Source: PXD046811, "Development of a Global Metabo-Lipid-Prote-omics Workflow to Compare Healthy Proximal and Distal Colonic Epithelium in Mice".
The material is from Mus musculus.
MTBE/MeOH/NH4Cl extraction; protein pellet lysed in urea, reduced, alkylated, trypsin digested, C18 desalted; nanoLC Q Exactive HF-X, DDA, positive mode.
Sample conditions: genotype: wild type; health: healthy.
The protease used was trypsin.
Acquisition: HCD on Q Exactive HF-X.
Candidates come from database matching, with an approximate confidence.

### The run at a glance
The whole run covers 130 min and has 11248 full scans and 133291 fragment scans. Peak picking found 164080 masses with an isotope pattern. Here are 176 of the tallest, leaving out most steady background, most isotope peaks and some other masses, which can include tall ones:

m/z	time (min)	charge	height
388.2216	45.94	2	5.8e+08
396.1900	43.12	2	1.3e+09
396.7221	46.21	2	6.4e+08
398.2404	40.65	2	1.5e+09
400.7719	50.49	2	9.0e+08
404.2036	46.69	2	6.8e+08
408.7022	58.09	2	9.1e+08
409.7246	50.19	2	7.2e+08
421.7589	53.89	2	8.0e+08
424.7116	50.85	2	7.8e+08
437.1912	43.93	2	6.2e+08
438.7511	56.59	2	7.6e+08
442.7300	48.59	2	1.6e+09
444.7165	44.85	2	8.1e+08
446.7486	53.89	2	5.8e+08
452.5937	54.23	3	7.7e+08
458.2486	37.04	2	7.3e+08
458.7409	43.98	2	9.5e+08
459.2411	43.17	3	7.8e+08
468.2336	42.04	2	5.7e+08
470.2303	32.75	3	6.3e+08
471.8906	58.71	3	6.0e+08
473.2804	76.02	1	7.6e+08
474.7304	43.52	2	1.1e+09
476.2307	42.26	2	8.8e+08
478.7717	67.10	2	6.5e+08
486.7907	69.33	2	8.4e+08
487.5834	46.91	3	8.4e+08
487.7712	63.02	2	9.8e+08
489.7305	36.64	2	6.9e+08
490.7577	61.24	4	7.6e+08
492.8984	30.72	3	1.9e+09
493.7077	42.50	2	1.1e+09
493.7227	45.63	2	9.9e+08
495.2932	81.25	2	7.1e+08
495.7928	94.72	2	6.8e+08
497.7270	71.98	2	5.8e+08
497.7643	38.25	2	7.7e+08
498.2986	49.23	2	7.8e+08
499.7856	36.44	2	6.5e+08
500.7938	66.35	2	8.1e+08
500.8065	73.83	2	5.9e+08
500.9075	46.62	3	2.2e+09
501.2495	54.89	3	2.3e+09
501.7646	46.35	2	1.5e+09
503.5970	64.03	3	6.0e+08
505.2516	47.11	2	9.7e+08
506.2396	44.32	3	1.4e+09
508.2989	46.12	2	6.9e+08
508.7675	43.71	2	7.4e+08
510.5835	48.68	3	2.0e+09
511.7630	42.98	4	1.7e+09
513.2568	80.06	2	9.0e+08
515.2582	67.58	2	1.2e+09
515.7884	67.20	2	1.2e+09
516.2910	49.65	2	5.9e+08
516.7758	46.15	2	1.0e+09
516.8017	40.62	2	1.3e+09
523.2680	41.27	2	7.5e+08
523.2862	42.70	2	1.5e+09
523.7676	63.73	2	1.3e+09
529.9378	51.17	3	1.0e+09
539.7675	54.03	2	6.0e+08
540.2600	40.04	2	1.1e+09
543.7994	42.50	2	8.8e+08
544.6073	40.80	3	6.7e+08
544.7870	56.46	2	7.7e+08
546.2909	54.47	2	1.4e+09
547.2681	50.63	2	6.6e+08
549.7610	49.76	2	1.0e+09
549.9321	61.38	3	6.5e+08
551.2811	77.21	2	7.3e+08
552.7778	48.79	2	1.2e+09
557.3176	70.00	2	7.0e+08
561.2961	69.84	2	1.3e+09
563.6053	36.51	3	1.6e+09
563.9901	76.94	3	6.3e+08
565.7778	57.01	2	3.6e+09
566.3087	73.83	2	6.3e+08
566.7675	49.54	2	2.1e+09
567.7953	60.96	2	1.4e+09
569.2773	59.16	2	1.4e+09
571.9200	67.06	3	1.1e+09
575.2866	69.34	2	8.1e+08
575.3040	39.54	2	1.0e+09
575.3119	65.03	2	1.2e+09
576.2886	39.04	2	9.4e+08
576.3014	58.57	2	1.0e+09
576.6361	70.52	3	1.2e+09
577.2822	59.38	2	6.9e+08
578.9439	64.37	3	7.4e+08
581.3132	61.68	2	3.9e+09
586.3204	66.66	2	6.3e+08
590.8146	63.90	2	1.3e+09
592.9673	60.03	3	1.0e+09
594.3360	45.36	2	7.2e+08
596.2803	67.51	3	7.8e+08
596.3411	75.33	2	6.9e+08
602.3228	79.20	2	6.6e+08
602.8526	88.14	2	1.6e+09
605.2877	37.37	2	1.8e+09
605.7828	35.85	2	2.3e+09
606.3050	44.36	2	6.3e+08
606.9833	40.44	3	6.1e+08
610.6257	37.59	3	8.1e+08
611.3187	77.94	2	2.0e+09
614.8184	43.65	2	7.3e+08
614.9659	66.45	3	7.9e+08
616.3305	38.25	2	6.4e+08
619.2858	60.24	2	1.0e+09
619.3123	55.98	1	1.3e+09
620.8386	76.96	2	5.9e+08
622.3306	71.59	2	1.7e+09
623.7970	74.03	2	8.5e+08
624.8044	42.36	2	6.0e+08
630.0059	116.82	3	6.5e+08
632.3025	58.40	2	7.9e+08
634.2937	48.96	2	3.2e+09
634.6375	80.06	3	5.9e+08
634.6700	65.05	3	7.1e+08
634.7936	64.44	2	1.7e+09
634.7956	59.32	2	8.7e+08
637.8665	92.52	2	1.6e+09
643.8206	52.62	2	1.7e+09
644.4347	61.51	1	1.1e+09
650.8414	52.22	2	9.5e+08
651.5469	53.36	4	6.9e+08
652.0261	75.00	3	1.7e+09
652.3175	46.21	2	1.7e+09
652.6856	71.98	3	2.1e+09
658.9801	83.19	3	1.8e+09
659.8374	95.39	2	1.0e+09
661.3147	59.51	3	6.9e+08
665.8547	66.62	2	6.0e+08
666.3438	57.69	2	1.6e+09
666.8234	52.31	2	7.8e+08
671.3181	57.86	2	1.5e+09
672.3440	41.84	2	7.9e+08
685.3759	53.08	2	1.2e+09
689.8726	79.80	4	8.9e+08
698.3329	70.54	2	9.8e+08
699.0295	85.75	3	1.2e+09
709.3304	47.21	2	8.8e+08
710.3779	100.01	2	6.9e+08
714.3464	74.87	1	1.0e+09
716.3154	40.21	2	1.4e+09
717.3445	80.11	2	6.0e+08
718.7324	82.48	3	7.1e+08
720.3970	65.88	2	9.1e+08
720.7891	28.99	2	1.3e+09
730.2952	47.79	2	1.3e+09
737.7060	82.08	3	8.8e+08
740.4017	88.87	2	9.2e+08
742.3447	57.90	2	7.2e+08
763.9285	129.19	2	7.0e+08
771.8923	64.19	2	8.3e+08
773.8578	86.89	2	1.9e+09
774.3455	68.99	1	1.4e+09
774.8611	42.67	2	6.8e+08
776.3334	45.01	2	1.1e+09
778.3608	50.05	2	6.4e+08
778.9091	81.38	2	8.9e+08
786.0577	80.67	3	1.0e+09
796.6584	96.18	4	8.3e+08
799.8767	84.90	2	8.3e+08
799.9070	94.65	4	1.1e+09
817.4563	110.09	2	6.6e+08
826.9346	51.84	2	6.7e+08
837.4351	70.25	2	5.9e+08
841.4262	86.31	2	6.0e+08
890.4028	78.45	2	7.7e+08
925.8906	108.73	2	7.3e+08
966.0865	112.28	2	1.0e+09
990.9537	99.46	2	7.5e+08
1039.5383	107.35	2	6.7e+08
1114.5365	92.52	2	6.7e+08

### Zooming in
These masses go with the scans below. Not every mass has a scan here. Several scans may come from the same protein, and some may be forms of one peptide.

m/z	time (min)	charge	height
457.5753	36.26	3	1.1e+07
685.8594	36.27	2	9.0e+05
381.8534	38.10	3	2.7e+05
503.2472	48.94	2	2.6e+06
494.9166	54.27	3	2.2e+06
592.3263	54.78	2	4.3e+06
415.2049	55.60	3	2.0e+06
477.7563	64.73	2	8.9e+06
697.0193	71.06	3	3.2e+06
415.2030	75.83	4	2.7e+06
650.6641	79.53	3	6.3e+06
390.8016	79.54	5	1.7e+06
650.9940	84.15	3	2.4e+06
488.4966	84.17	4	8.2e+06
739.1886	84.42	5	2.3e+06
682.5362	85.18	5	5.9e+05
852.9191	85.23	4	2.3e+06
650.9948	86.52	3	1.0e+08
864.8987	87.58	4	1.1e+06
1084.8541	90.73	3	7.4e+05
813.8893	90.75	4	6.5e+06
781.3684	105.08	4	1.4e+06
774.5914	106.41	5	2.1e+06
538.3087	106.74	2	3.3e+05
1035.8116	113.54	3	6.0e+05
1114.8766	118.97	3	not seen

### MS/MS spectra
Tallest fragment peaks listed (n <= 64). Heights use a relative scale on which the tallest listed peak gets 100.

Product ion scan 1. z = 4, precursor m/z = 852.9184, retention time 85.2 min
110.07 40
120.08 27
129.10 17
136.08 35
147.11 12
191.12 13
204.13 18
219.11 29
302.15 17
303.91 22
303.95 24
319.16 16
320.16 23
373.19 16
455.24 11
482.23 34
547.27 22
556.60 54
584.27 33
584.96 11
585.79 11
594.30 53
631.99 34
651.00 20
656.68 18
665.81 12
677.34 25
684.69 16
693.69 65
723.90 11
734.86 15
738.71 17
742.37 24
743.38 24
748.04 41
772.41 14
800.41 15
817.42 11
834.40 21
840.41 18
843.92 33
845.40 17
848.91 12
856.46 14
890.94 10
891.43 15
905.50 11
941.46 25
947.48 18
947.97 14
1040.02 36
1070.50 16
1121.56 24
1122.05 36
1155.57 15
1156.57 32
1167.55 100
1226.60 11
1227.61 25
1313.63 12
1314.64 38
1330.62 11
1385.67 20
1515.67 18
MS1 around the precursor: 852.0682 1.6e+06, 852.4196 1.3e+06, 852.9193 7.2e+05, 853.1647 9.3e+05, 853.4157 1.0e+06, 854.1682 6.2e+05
Leading candidate: RVALMGGSHGGFLSC[+57.0215]HLIGQYPETYSAC[+57.0215]IAR 90%
Fragment ions: 110.07 (imm(H)), 120.08 (b2-NH3²⁺), 136.08 (imm(Y)), 302.15 (LMG internal), 455.24 (b9²⁺), 556.60 (b16³⁺), 584.27 (y10²⁺), 585.79 (b12²⁺), 594.30 (b17³⁺), 631.99 (b18³⁺), 651.00 (b19³⁺), 665.81 (y11²⁺), 677.34 (y6), 693.69 (b20³⁺), 748.04 (b21³⁺), 772.41 (b8), 834.40 (b16²⁺), 840.41 (y7), 890.94 (b17²⁺), 941.46 (y8), 947.48 (b18²⁺), 1040.02 (b20²⁺), 1070.50 (y9), 1121.56 (b21²⁺), 1167.55 (y10), 1330.62 (y11), 1515.67 (y13)

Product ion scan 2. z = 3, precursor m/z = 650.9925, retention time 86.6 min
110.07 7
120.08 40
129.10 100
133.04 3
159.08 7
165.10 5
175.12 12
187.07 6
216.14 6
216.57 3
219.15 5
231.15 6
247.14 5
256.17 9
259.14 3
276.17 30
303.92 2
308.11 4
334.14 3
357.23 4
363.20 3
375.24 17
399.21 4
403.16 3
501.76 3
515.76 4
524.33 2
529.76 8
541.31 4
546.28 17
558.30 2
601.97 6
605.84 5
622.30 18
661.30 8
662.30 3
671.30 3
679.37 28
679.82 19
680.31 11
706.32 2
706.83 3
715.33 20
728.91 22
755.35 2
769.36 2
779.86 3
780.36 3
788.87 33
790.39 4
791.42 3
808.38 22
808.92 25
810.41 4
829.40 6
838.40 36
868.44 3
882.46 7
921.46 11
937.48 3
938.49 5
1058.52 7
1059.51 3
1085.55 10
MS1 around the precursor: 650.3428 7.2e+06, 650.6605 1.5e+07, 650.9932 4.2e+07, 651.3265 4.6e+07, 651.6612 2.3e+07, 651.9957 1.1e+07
Leading candidate: FKVFAN[+0.9840]GQHLFDFSHR 99%
Fragment ions: 110.07 (imm(H)), 120.08 (imm(F)), 159.08 (AN[+0.9840]-CO internal), 175.12 (y1), 187.07 (AN[+0.9840] internal), 219.15 (VF-CO internal), 247.14 (VF internal), 259.14 (b2-NH3), 276.17 (b2), 334.14 (FAN[+0.9840] internal), 357.23 (b3-H2O), 375.24 (b3), 399.21 (y3), 515.76 (b9²⁺), 529.76 (y8²⁺), 546.28 (y4), 601.97 (y15³⁺), 622.30 (y10²⁺), 661.30 (y5), 671.30 (y11-NH3²⁺), 706.83 (y12-NH3²⁺), 715.33 (y12²⁺), 779.86 (y13-H2O²⁺), 780.36 (y13-NH3²⁺), 788.87 (y13²⁺), 808.38 (y6), 829.40 (y14-H2O²⁺), 838.40 (y14²⁺), 921.46 (y7), 1058.52 (y8)

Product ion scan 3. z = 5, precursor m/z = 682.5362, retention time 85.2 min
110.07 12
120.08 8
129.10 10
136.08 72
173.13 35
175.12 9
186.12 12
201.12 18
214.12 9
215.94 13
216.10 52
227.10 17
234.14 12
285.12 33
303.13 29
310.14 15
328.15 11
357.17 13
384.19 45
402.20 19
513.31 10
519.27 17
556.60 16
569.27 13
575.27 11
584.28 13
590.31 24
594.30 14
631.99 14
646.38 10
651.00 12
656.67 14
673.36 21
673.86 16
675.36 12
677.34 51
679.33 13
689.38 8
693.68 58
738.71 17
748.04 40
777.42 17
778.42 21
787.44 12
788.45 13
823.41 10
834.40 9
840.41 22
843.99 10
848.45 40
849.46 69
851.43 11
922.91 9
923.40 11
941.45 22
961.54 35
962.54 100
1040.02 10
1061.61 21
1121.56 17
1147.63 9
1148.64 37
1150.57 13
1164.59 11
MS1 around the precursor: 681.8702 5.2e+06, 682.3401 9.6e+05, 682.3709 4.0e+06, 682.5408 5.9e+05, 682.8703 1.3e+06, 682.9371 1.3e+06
The same neutral mass as scan 1, at another charge and at about the same time. The peaks in common include scan 1's b20²⁺, b20³⁺, b21²⁺, b21³⁺, y6, y7, y8 and y10²⁺.
Leading candidate: RVALMGGSHGGFLSC[+57.0215]HLIGQYPETYSAC[+57.0215]IAR 90%
Fragment ions: 110.07 (imm(H)), 120.08 (b2-NH3²⁺), 136.08 (imm(Y)), 175.12 (y1), 310.14 (PET-H2O internal), 328.15 (PET internal), 519.27 (y4), 556.60 (b16³⁺), 575.27 (y10-H2O²⁺), 584.28 (y10²⁺), 590.31 (y5), 594.30 (b17³⁺), 631.99 (b18³⁺), 651.00 (b19³⁺), 677.34 (y6), 693.68 (b20³⁺), 748.04 (b21³⁺), 823.41 (b23³⁺), 834.40 (b16²⁺), 840.41 (y7), 941.45 (y8), 1040.02 (b20²⁺), 1121.56 (b21²⁺)
Another precursor seems to contribute: TNSVIAMDLAISK [z=2] - 216.10 (b2), 234.14 (y2), 303.13 (b3), 402.20 (b4), 646.38 (y6), 777.42 (y7), 848.45 (y8), 961.54 (y9)

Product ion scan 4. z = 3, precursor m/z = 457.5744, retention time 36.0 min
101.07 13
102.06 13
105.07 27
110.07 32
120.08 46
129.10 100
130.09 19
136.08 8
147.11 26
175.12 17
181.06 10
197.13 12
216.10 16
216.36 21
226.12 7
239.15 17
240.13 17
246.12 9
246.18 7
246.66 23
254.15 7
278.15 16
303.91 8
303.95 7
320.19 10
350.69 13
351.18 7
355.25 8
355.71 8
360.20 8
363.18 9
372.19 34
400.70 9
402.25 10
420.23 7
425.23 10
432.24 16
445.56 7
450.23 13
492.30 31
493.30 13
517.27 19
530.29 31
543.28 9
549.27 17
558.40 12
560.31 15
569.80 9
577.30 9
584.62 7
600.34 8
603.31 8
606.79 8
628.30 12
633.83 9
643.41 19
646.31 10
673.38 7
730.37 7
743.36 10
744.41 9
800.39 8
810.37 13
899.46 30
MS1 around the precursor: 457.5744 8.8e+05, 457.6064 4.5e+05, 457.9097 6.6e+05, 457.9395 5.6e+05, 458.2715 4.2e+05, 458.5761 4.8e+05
Leading candidate: SQQKPPQGIEMK 90%
Fragment ions: 101.07 (imm(Q)), 102.06 (imm(E)), 129.10 (y1-H2O), 130.09 (y1-NH3), 147.11 (y1), 216.10 (b2), 278.15 (y2), 450.23 (y8²⁺), 569.80 (y10-NH3²⁺), 577.30 (y5), 633.83 (y11-NH3²⁺), 899.46 (y8)

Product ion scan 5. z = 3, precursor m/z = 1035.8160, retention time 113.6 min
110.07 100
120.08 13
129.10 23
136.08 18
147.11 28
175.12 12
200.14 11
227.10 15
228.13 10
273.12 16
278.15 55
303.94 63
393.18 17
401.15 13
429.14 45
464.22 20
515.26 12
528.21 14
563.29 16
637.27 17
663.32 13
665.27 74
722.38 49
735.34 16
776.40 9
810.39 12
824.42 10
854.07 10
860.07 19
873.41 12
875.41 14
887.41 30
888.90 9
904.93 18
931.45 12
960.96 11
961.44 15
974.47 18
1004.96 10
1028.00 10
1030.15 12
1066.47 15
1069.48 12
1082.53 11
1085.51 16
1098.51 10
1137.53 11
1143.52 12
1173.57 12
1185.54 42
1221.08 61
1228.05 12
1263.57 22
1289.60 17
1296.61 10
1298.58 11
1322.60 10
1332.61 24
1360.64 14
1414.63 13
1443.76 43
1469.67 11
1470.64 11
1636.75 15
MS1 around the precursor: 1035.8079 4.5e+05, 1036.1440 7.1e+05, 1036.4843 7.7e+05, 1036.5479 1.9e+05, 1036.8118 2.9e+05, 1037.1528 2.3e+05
Leading candidate: C[+39.9949]GDLVHPLVYC[+57.0215]PELHFSEFTSAVADMK 70%
Fragment ions: 110.07 (imm(H)), 120.08 (imm(F)), 129.10 (y1-H2O), 136.08 (imm(Y)), 147.11 (y1), 227.10 (PE internal), 278.15 (y2), 393.18 (y3), 401.15 (a4), 429.14 (b4), 464.22 (y4), 528.21 (b5), 563.29 (y5), 637.27 (a6), 665.27 (b6), 735.34 (y13²⁺), 875.41 (b8), 887.41 (b15²⁺), 904.93 (y16²⁺), 960.96 (b16²⁺), 974.47 (b9), 1030.15 (prec-NH3³⁺), 1066.47 (y18²⁺), 1098.51 (y10), 1137.53 (b10), 1185.54 (y11), 1221.08 (y21²⁺), 1289.60 (y22²⁺), 1332.61 (y12), 1414.63 (b25²⁺), 1469.67 (y13), 1636.75 (b14)

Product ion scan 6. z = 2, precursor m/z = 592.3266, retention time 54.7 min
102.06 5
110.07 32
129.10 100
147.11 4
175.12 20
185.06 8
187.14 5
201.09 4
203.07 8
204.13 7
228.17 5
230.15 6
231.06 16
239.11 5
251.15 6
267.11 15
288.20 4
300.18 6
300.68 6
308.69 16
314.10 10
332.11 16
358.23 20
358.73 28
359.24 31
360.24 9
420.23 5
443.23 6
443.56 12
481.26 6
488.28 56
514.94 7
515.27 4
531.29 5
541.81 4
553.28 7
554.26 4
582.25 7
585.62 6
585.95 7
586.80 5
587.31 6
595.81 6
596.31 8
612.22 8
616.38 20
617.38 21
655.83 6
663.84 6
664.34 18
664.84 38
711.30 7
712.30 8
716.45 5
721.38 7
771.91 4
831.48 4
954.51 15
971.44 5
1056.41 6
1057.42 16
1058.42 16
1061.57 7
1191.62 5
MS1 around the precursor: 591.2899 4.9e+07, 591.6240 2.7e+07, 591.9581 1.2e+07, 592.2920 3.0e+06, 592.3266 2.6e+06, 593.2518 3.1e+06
Leading candidate: TKGFGGIYGVGK 90%
Fragment ions: 129.10 (y1-H2O), 147.11 (y1), 204.13 (y2), 230.15 (b2), 541.81 (y11²⁺), 954.51 (y10)
Another precursor seems to contribute: DDTLHETEDVKEAIR [z=3] - 175.12 (y1), 231.06 (b2), 288.20 (y2), 332.11 (b3), 488.28 (y4), 582.25 (b5), 616.38 (y5), 711.30 (b6), 1056.41 (b9)

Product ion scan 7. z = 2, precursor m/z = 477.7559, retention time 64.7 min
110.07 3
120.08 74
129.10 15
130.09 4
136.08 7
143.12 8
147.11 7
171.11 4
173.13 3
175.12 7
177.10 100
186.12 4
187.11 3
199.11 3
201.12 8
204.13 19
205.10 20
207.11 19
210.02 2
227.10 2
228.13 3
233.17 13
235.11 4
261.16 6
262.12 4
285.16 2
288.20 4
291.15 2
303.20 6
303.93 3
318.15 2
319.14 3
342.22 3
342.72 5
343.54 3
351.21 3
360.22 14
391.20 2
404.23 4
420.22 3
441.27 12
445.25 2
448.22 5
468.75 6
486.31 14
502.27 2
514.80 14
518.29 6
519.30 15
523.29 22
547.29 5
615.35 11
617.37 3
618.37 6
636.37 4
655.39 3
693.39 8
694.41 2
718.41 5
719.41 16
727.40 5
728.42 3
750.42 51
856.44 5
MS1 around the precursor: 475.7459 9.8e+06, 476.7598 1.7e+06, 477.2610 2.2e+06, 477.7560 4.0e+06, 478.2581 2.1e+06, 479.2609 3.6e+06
Leading candidate: GFGGIYGVGK 99%
Fragment ions: 120.08 (imm(F)), 129.10 (y1-H2O), 130.09 (y1-NH3), 136.08 (imm(Y)), 143.12 (GI-CO internal), 147.11 (y1), 171.11 (GI internal), 177.10 (a2), 186.12 (y2-H2O), 187.11 (y2-NH3), 204.13 (y2), 205.10 (b2), 228.13 (GGI internal), 262.12 (b3), 291.15 (a4), 303.20 (y3), 319.14 (b4), 360.22 (y4), 391.20 (GGIY internal), 468.75 (prec-H2O²⁺), 523.29 (y5), 636.37 (y6), 693.39 (y7), 750.42 (y8)

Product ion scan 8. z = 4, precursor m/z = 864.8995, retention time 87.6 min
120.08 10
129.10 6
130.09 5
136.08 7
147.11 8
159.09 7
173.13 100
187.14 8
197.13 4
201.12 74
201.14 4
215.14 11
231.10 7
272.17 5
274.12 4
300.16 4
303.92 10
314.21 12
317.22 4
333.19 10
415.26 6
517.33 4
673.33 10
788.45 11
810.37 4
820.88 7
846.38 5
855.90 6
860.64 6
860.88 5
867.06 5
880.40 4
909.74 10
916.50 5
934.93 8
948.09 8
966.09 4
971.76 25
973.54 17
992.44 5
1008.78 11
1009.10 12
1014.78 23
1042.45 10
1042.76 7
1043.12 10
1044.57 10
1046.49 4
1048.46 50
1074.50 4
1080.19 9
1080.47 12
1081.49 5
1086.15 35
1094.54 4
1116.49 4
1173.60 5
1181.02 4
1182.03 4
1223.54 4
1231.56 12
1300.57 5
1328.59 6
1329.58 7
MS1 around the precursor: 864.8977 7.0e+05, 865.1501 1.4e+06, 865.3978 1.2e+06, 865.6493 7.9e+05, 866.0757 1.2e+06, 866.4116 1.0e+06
Leading candidate: SLLTEADAGHTEFTDEVYQNENRYPGGEWK 99%
Fragment ions: 120.08 (imm(F)), 129.10 (y1-H2O), 130.09 (y1-NH3), 136.08 (imm(Y)), 147.11 (y1), 159.09 (imm(W)), 173.13 (a2), 187.14 (LT-CO internal), 197.13 (LT-H2O internal), 201.12 (b2), 215.14 (LT internal), 231.10 (TE internal), 314.21 (b3), 333.19 (y2), 415.26 (b4), 673.33 (y6), 820.88 (y13²⁺), 860.64 (prec-NH3⁴⁺), 867.06 (y21³⁺), 909.74 (y23³⁺), 934.93 (y15²⁺), 948.09 (y24³⁺), 971.76 (y25³⁺), 992.44 (y16²⁺), 1014.78 (y26³⁺), 1048.46 (y27³⁺), 1086.15 (y28³⁺), 1116.49 (y18²⁺), 1181.02 (y19²⁺), 1231.56 (y20²⁺), 1328.59 (y22²⁺)
Another precursor seems to contribute: AHEPTYFTVDC[+57.0215]TEAGQGDVSIGIK [z=3] - 317.22 (y3), 517.33 (y5), 788.45 (y8), 846.38 (b7), 973.54 (y10), 1044.57 (y11), 1046.49 (b9)

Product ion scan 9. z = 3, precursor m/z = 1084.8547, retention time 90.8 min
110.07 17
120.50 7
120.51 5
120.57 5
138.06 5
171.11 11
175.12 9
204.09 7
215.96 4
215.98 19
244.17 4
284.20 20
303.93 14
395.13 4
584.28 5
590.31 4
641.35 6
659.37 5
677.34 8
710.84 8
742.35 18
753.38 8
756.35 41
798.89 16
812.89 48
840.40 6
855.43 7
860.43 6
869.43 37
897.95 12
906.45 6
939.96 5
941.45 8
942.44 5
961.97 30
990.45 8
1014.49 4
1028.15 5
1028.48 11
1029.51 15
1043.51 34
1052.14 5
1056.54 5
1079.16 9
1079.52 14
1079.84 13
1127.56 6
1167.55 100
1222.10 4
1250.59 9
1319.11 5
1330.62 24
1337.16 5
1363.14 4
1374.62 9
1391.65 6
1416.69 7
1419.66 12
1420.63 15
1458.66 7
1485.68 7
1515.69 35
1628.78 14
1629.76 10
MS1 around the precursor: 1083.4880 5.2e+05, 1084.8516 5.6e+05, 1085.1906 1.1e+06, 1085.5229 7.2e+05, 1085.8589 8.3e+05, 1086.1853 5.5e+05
Relative to scan 1, the neutral mass is about 156.10 Da lighter. Shared peaks include that scan's y6, y7, y8, y10, y10²⁺, y11 and y13. Shifted by that mass, divided by the ion's charge: that scan's b16²⁺ to 756.35 (b15²⁺ here), b17²⁺ to 812.89 (b16²⁺ here), b18²⁺ to 869.43 (b17²⁺ here), b20²⁺ to 961.97 (b19²⁺ here), b21²⁺ to 1043.51 (b20²⁺ here).
Leading candidate: VALMGGSHGGFLSC[+57.0215]HLIGQYPETYSAC[+57.0215]IAR 99%
Fragment ions: 110.07 (imm(H)), 171.11 (b2), 175.12 (y1), 284.20 (b3), 584.28 (y10²⁺), 590.31 (y5), 677.34 (y6), 753.38 (b8), 756.35 (b15²⁺), 812.89 (b16²⁺), 840.40 (y7), 860.43 (b17-H2O²⁺), 869.43 (b17²⁺), 897.95 (b18²⁺), 939.96 (y16²⁺), 941.45 (y8), 961.97 (b19²⁺), 990.45 (y27³⁺), 1014.49 (b11), 1028.15 (y28³⁺), 1028.48 (y28³⁺+i), 1043.51 (b20²⁺), 1079.16 (prec-NH3³⁺), 1127.56 (b12), 1167.55 (y10), 1222.10 (y21²⁺), 1250.59 (y22²⁺), 1319.11 (y23²⁺), 1330.62 (y11), 1374.62 (b14), 1419.66 (y26²⁺), 1458.66 (y12), 1515.69 (y13), 1628.78 (y14)

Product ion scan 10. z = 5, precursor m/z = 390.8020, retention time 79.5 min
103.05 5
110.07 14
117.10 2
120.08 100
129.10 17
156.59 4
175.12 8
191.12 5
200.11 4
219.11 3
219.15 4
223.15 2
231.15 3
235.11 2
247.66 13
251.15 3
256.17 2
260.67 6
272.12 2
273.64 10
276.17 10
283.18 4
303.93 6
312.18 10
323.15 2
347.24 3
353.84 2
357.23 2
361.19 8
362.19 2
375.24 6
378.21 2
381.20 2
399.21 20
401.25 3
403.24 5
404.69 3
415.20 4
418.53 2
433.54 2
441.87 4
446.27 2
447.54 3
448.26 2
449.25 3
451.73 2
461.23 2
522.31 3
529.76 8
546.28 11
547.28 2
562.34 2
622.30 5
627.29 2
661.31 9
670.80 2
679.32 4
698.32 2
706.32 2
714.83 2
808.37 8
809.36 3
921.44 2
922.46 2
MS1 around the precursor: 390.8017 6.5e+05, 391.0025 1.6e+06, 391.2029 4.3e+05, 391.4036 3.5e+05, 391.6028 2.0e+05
Compared with scan 2, this peptide measures about 0.98 Da lighter. Shared peaks include scan 2's b3, y1, y3, y4, y5, y6, y8²⁺ and y10²⁺.
Leading candidate: FKVFANGQHLFDFSHR 99%
Fragment ions: 110.07 (imm(H)), 120.08 (imm(F)), 156.59 (y2²⁺), 175.12 (y1), 191.12 (FA-CO internal), 200.11 (y3²⁺), 219.11 (FA internal), 223.15 (HL-CO internal), 235.11 (FS internal), 251.15 (HL internal), 273.64 (y4²⁺), 276.17 (b2), 312.18 (y2), 323.15 (GQH internal), 347.24 (a3), 357.23 (b3-H2O), 375.24 (b3), 381.20 (y3-H2O), 399.21 (y3), 404.69 (y6²⁺), 415.20 (y10³⁺), 446.27 (KVFA internal), 461.23 (y7²⁺), 522.31 (b4), 529.76 (y8²⁺), 546.28 (y4), 622.30 (y10²⁺), 661.31 (y5), 679.32 (y11²⁺), 808.37 (y6)

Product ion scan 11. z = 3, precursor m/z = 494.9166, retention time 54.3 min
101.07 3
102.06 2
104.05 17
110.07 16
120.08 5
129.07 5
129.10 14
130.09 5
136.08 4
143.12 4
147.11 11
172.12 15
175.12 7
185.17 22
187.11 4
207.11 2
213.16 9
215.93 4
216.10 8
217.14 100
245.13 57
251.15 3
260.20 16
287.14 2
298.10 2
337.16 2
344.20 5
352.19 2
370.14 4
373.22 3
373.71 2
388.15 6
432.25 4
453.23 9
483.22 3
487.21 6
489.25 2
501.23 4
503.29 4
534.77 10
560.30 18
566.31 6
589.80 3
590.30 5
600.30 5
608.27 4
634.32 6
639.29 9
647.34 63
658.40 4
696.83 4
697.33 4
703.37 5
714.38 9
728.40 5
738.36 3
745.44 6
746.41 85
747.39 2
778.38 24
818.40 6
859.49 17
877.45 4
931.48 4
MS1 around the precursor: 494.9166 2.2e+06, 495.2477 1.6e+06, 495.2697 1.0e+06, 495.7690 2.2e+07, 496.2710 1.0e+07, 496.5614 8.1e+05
Leading candidate: TNAQHLDHIMFR 99%
Fragment ions: 101.07 (imm(Q)), 104.05 (imm(M)), 110.07 (imm(H)), 120.08 (imm(F)), 175.12 (y1), 216.10 (b2), 287.14 (b3), 337.16 (AQH internal), 352.19 (y5²⁺), 453.23 (y3), 534.77 (y8²⁺), 566.31 (y4), 589.80 (y9-H2O²⁺), 590.30 (y9-NH3²⁺), 634.32 (y10²⁺), 703.37 (y5), 818.40 (y6), 931.48 (y7)
Another precursor seems to contribute: MLVSGAGDIK [z=2] - 147.11 (y1), 245.13 (b2), 260.20 (y2), 344.20 (b3), 432.25 (y4), 560.30 (y6), 647.34 (y7), 746.41 (y8), 859.49 (y9)

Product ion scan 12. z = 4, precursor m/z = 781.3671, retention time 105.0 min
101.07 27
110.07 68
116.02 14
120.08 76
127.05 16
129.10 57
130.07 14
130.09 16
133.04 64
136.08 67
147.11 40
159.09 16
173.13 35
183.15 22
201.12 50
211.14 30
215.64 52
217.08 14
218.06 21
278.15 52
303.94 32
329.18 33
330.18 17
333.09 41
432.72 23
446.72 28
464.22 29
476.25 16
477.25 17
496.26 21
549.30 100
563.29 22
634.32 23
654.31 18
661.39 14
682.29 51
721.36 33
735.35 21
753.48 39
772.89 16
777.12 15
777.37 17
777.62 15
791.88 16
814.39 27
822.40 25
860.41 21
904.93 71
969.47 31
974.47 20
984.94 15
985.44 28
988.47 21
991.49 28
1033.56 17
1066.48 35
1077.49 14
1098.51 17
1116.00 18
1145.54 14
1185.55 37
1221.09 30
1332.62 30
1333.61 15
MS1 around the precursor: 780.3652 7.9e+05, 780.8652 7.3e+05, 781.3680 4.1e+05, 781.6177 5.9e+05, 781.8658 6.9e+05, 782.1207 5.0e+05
Leading candidate: C[+57.0215]GDLVHPLVYC[+57.0215]PELHFSEFTSAVADMK 99%
Fragment ions: 110.07 (imm(H)), 120.08 (imm(F)), 129.10 (y1-H2O), 130.09 (y1-NH3), 133.04 (a1), 136.08 (imm(Y)), 147.11 (y1), 183.15 (PL-CO internal), 211.14 (PL internal), 217.08 (SE internal), 218.06 (b2), 278.15 (y2), 329.18 (SAVA internal), 333.09 (b3), 446.72 (b8²⁺), 464.22 (y4), 496.26 (b9²⁺), 563.29 (y5), 634.32 (y6), 682.29 (b6), 721.36 (y7), 735.35 (y13²⁺), 777.12 (prec-NH3⁴⁺), 777.37 (prec-NH3⁴⁺+i), 777.62 (prec-NH3⁴⁺+2i), 791.88 (y14²⁺), 814.39 (y21³⁺), 822.40 (y8), 904.93 (y16²⁺), 969.47 (y9), 984.94 (y17²⁺), 985.44 (y17²⁺+i), 991.49 (b9), 1066.48 (y18²⁺), 1077.49 (b18²⁺), 1098.51 (y10), 1116.00 (y19²⁺), 1185.55 (y11), 1221.09 (y21²⁺), 1332.62 (y12)

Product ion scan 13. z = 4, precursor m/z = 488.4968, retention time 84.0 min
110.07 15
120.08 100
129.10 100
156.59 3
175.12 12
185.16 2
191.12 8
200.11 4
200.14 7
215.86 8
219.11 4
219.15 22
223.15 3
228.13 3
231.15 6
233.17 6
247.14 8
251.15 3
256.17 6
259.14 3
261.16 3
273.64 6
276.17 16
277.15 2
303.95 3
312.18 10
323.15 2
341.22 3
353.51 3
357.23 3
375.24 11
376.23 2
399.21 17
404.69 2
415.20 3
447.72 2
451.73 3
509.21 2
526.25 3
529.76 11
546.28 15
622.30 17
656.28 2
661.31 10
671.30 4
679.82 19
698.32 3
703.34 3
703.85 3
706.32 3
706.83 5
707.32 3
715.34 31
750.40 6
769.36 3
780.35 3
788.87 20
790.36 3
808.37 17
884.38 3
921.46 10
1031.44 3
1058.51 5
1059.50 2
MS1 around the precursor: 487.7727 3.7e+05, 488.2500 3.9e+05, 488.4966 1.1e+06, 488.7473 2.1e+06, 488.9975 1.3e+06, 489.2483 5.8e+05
Same neutral mass as scan 2, at another charge, but 3 min earlier. The peaks in common include scan 2's y5, y6, y7, y8, y8²⁺, y10²⁺, y12²⁺ and y13²⁺.
Leading candidate: FKVFAN[+0.9840]GQHLFDFSHR 99%
Fragment ions: 110.07 (imm(H)), 120.08 (imm(F)), 156.59 (y2²⁺), 175.12 (y1), 191.12 (FA-CO internal), 200.11 (y3²⁺), 219.11 (FA internal), 219.15 (VF-CO internal), 223.15 (HL-CO internal), 233.17 (LF-CO internal), 247.14 (VF internal), 251.15 (HL internal), 259.14 (b2-NH3), 261.16 (LF internal), 273.64 (y4²⁺), 276.17 (b2), 312.18 (y2), 323.15 (GQH internal), 353.51 (y8³⁺), 357.23 (b3-H2O), 375.24 (b3), 399.21 (y3), 404.69 (y6²⁺), 415.20 (y10³⁺), 451.73 (y15⁴⁺), 526.25 (y13³⁺), 529.76 (y8²⁺), 546.28 (y4), 622.30 (y10²⁺), 661.31 (y5), 671.30 (y11-NH3²⁺), 679.82 (y11²⁺), 706.32 (y12-H2O²⁺), 706.83 (y12-NH3²⁺), 715.34 (y12²⁺), 780.35 (y13-NH3²⁺), 788.87 (y13²⁺), 790.36 (y6-H2O), 808.37 (y6), 921.46 (y7), 1058.51 (y8)

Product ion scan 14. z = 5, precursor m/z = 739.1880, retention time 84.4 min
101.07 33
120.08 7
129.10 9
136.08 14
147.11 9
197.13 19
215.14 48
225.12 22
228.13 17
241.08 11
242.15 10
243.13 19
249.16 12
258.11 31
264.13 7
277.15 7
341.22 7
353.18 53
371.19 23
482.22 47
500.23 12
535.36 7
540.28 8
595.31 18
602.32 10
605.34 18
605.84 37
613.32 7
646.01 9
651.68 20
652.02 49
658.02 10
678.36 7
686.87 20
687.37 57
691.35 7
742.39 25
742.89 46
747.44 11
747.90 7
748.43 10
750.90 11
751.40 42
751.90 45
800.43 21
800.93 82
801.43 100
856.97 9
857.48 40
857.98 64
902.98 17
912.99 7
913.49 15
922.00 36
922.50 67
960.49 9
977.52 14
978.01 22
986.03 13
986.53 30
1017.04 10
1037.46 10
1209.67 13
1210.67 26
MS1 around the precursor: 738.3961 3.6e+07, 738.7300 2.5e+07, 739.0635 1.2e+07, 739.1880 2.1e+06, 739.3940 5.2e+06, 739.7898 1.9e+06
Leading candidate: LYLVRPEQAAAC[+57.0215]STVLDPNVLVTC[+57.0215]NKPHQEIR 60%
Fragment ions: 101.07 (imm(Q)), 136.08 (imm(Y)), 249.16 (a2), 277.15 (b2), 602.32 (y15³⁺), 678.36 (y17³⁺), 691.35 (y11²⁺), 747.90 (y12²⁺), 902.98 (y15²⁺), 960.49 (y16²⁺), 1017.04 (y17²⁺)

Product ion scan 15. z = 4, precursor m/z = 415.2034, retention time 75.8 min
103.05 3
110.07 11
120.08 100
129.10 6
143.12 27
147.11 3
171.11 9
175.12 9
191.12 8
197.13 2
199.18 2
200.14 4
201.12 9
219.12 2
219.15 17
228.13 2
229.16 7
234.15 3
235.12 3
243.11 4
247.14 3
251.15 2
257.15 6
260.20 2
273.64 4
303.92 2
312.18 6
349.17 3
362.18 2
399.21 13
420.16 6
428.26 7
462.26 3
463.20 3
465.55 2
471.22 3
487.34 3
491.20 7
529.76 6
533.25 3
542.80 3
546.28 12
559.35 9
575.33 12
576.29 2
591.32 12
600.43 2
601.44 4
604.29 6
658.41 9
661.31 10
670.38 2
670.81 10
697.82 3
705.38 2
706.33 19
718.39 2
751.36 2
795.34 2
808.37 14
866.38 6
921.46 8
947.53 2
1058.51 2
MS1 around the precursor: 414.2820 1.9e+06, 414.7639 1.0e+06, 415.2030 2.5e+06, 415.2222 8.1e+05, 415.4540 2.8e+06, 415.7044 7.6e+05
Leading candidate: VFAN[-17.0265]GQHLFDFSHR 45%; alternatively VFANGQ[-17.0265]HLFDFSHR 30%
Fragment ions for the leading candidate: 110.07 (imm(H)), 120.08 (imm(F)), 175.12 (y1), 191.12 (FA-CO internal), 219.12 (FA internal), 219.15 (a2), 247.14 (b2), 251.15 (HL internal), 273.64 (y4²⁺), 312.18 (y2), 399.21 (y3), 420.16 (N[-17.0265]GQH internal), 471.22 (y12³⁺), 529.76 (y8²⁺), 546.28 (y4), 661.31 (y5), 670.81 (y11²⁺), 697.82 (y12-NH3²⁺), 706.33 (y12²⁺), 808.37 (y6), 921.46 (y7), 1058.51 (y8)

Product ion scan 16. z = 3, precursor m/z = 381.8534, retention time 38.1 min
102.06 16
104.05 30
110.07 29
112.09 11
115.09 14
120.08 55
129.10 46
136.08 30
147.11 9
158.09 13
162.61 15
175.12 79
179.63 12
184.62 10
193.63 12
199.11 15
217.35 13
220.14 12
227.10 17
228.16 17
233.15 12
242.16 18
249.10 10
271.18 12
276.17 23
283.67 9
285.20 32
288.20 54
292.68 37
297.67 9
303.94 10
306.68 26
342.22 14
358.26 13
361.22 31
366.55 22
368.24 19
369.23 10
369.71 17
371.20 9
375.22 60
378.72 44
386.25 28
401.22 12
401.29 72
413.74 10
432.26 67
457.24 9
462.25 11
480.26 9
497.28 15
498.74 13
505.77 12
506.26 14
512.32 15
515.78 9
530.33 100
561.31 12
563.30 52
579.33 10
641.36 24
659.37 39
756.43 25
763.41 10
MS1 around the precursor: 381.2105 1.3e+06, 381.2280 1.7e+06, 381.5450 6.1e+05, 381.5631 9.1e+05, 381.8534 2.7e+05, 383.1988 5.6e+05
Leading candidate: FSELEHPER 90%
Fragment ions: 102.06 (imm(E)), 110.07 (imm(H)), 112.09 (imm(R-NH3)), 120.08 (imm(F)), 158.09 (y1-NH3), 175.12 (y1), 401.22 (y3), 498.74 (y8²⁺)
Another precursor seems to contribute: RKTPEELLR [z=3] - 285.20 (b2), 288.20 (y2), 386.25 (b3), 401.29 (y3), 530.33 (y4), 659.37 (y5), 756.43 (y6)

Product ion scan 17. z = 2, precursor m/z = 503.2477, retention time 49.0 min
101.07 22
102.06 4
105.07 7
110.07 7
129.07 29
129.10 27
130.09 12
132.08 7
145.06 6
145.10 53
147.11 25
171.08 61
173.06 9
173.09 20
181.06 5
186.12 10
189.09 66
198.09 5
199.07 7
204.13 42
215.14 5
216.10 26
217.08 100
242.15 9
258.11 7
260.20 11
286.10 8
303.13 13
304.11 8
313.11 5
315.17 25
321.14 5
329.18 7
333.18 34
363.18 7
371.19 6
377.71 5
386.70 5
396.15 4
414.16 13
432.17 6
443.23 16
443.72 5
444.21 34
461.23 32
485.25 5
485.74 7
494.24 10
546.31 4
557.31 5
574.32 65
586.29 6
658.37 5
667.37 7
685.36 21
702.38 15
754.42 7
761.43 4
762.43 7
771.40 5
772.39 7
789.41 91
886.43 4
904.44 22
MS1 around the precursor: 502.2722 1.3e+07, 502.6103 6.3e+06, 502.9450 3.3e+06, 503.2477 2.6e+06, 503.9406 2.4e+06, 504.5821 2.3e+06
Leading candidate: TDSFSHRR 30%
Fragment ions: 110.07 (imm(H)), 189.09 (a2), 199.07 (b2-H2O), 217.08 (b2), 286.10 (b3-H2O), 304.11 (b3), 386.70 (y6-NH3²⁺), 443.72 (y7-H2O²⁺), 444.21 (y7-NH3²⁺), 494.24 (prec-H2O²⁺), 685.36 (y5-NH3), 702.38 (y5), 771.40 (y6-H2O), 772.39 (y6-NH3), 789.41 (y6), 886.43 (y7-H2O), 904.44 (y7)

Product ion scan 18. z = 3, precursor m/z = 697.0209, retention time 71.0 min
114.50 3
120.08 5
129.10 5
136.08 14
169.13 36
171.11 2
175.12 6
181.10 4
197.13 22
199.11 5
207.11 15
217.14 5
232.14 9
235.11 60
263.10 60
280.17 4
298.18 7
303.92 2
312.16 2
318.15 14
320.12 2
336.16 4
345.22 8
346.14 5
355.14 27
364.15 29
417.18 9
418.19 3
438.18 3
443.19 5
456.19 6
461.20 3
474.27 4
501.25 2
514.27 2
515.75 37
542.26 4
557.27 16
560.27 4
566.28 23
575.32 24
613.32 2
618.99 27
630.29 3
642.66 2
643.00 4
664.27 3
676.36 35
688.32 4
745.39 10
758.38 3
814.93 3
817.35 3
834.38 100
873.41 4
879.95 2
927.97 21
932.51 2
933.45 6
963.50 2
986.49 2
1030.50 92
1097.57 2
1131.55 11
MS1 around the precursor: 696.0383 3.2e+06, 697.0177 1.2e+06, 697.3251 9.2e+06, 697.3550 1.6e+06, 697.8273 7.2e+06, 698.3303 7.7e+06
Leading candidate: YAPEFREPLIDKEYYR 99%
Fragment ions: 120.08 (imm(F)), 136.08 (imm(Y)), 175.12 (y1), 207.11 (a2), 235.11 (b2), 443.19 (b4-H2O), 461.20 (b4), 501.25 (y3), 618.99 (y14³⁺), 630.29 (y4), 642.66 (y15³⁺), 643.00 (y15³⁺+i), 758.38 (y5), 814.93 (y12²⁺), 873.41 (y6), 927.97 (y14²⁺), 963.50 (y15²⁺)

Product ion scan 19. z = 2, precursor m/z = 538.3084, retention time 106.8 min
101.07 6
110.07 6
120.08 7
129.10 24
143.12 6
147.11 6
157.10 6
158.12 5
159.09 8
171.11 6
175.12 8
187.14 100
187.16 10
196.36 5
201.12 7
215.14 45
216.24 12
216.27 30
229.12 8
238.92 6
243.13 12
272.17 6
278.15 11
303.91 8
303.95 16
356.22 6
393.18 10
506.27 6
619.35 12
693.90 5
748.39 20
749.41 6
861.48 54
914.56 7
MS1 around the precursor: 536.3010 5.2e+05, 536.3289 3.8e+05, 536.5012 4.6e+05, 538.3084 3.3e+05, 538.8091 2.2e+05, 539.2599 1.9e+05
Leading candidate: TLLELLDMK 99%
Fragment ions: 129.10 (y1-H2O), 147.11 (y1), 187.14 (a2), 201.12 (LD-CO internal), 215.14 (b2), 229.12 (LD internal), 243.13 (LE internal), 278.15 (y2), 356.22 (LLE internal), 393.18 (y3), 506.27 (y4), 619.35 (y5), 748.39 (y6), 861.48 (y7)

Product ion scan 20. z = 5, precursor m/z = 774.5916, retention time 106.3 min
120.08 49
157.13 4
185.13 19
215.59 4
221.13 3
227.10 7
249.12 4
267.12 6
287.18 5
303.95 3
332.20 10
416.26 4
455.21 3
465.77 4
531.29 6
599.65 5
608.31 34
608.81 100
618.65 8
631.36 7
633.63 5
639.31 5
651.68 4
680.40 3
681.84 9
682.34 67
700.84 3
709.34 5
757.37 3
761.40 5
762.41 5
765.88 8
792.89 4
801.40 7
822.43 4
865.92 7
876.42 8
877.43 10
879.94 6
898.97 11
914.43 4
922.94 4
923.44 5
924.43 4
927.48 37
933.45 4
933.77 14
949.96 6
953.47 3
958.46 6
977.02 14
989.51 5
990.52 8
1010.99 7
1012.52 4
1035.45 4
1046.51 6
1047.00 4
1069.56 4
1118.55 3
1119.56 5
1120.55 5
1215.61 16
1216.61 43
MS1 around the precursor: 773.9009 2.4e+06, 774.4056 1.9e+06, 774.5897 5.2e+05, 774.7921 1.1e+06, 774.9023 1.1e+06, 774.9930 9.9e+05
Leading candidate: QGFKDNLHAVFC[+57.0215]LAENAVGPNATRPDDIHLLYSGK picked at isotope +1 90%
Fragment ions: 120.08 (imm(F)), 465.77 (y8²⁺), 599.65 (y16³⁺), 618.65 (y17³⁺), 639.31 (b17³⁺), 651.68 (y18³⁺), 680.40 (y6), 709.34 (b12²⁺), 757.37 (b13-NH3²⁺), 765.88 (b13²⁺), 792.89 (b14-NH3²⁺), 801.40 (b14²⁺), 865.92 (b15²⁺), 898.97 (y16²⁺), 914.43 (b16-NH3²⁺), 922.94 (b16²⁺), 923.44 (b8-NH3), 927.48 (y17²⁺), 949.96 (b17-NH3²⁺), 958.46 (b17²⁺), 977.02 (y18²⁺), 1069.56 (y20²⁺)

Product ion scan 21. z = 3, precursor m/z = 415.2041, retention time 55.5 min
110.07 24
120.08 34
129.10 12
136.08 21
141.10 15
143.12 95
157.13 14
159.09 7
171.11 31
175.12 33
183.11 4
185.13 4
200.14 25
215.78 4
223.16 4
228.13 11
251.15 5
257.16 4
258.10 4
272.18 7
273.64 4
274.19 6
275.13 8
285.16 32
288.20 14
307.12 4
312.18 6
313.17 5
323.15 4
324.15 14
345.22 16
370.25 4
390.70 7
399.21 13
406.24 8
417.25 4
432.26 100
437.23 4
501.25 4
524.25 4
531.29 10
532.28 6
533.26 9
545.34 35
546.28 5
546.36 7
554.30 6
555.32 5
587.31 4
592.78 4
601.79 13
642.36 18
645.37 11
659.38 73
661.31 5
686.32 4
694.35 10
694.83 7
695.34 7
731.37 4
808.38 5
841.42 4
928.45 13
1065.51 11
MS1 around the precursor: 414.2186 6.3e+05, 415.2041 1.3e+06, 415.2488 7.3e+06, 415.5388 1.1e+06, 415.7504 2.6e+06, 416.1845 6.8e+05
Relative to scan 10, the neutral mass is about 706.38 Da lighter. Shared peaks include scan 10's y1, y2, y3, y4, y4²⁺, y5 and y6.
Leading candidate: GQHLFDFSHR 90%
Fragment ions: 110.07 (imm(H)), 120.08 (imm(F)), 175.12 (y1), 273.64 (y4²⁺), 312.18 (y2), 323.15 (b3), 399.21 (y3), 546.28 (y4), 661.31 (y5), 808.38 (y6)

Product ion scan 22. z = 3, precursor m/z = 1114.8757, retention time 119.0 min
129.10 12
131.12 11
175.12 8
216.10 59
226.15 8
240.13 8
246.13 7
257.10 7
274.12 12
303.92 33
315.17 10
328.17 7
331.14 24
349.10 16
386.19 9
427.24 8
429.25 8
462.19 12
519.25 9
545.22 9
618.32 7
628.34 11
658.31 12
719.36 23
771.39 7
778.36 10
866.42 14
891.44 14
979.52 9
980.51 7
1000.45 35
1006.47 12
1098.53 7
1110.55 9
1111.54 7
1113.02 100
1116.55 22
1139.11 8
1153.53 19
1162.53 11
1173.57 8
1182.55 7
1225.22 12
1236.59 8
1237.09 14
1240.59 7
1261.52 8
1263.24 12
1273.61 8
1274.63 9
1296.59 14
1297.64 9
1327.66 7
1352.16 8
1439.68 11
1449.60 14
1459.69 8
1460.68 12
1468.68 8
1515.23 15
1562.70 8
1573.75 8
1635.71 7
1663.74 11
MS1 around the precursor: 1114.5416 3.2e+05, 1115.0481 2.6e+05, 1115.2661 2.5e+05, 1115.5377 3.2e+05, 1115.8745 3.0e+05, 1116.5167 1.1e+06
Leading candidate: SQVPMVVMPHGGPHSSFVTAWMLFPAMLC[+57.0215]K 60%
Fragment ions: 129.10 (y1-H2O), 216.10 (b2), 315.17 (b3), 719.36 (y6), 771.39 (b15²⁺), 866.42 (y7), 979.52 (y8), 1110.55 (y9), 1173.57 (b22-H2O²⁺), 1182.55 (b22²⁺), 1352.16 (b25-H2O²⁺)

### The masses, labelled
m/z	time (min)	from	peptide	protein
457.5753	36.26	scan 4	SQQKPPQGIEMK	Pgm3
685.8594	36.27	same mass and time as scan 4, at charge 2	SQQKPPQGIEMK	Pgm3
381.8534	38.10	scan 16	FSELEHPER	Tgfbr2
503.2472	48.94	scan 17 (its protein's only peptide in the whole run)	TDSFSHRR (only a guess)	Muc15, if the peptide is right (rests on one peptide)
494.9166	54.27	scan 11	TNAQHLDHIMFR	Pgm3
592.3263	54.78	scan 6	TKGFGGIYGVGK	Npepl1
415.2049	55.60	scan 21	GQHLFDFSHR	Lgals4
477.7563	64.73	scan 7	GFGGIYGVGK	Npepl1
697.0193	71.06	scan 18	YAPEFREPLIDKEYYR	Mrps7
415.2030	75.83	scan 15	VFAN[-17.0265]GQHLFDFSHR (only a guess)	Lgals4, if the peptide is right
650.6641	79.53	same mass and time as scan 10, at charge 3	FKVFANGQHLFDFSHR	Lgals4
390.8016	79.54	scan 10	FKVFANGQHLFDFSHR	Lgals4
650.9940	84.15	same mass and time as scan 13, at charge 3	FKVFAN[+0.9840]GQHLFDFSHR	Lgals4
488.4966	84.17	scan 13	FKVFAN[+0.9840]GQHLFDFSHR	Lgals4
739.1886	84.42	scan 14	LYLVRPEQAAAC[+57.0215]STVLDPNVLVTC[+57.0215]NKPHQEIR (uncertain)	Efnb1, if the peptide is right
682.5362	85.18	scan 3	RVALMGGSHGGFLSC[+57.0215]HLIGQYPETYSAC[+57.0215]IAR	Apeh
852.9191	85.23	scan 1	RVALMGGSHGGFLSC[+57.0215]HLIGQYPETYSAC[+57.0215]IAR	Apeh
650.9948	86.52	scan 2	FKVFAN[+0.9840]GQHLFDFSHR	Lgals4
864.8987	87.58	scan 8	SLLTEADAGHTEFTDEVYQNENRYPGGEWK	Myof
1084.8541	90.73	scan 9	VALMGGSHGGFLSC[+57.0215]HLIGQYPETYSAC[+57.0215]IAR	Apeh
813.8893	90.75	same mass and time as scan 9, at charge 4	VALMGGSHGGFLSC[+57.0215]HLIGQYPETYSAC[+57.0215]IAR	Apeh
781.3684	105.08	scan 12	C[+57.0215]GDLVHPLVYC[+57.0215]PELHFSEFTSAVADMK	Npepl1
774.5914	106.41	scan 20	QGFKDNLHAVFC[+57.0215]LAENAVGPNATRPDDIHLLYSGK picked at isotope +1	Npepl1
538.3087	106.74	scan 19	TLLELLDMK	Uckl1
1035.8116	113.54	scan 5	C[+39.9949]GDLVHPLVYC[+57.0215]PELHFSEFTSAVADMK (uncertain)	Npepl1, if the peptide is right
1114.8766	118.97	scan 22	SQVPMVVMPHGGPHSSFVTAWMLFPAMLC[+57.0215]K (uncertain)	Apeh, if the peptide is right

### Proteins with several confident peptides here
- Scans 1, 3 and 9: 2 peptides of Acylamino-acid-releasing enzyme (Apeh, Q8R146). These scans cover residues 580-610 of its 732 residues. Scan 22 may belong here too.
- Scans 2, 10, 13 and 21: 2 peptides of Galectin-4 (Lgals4, Q8K419). These scans cover residues 288-303 of its 326 residues. Scan 15 may belong here too.
- Scans 4 and 11: 2 peptides of Phosphoacetylglucosamine mutase (Pgm3, Q9CYR6). These scans cover residues 30-41 and 256-267 of its 542 residues.
- Scans 6, 7, 12 and 20: 4 peptides of Probable aminopeptidase NPEPL1 (Npepl1, Q6NSR8). These scans cover residues 222-233, 300-334 and 404-430 of its 524 residues. Scan 5 may belong here too.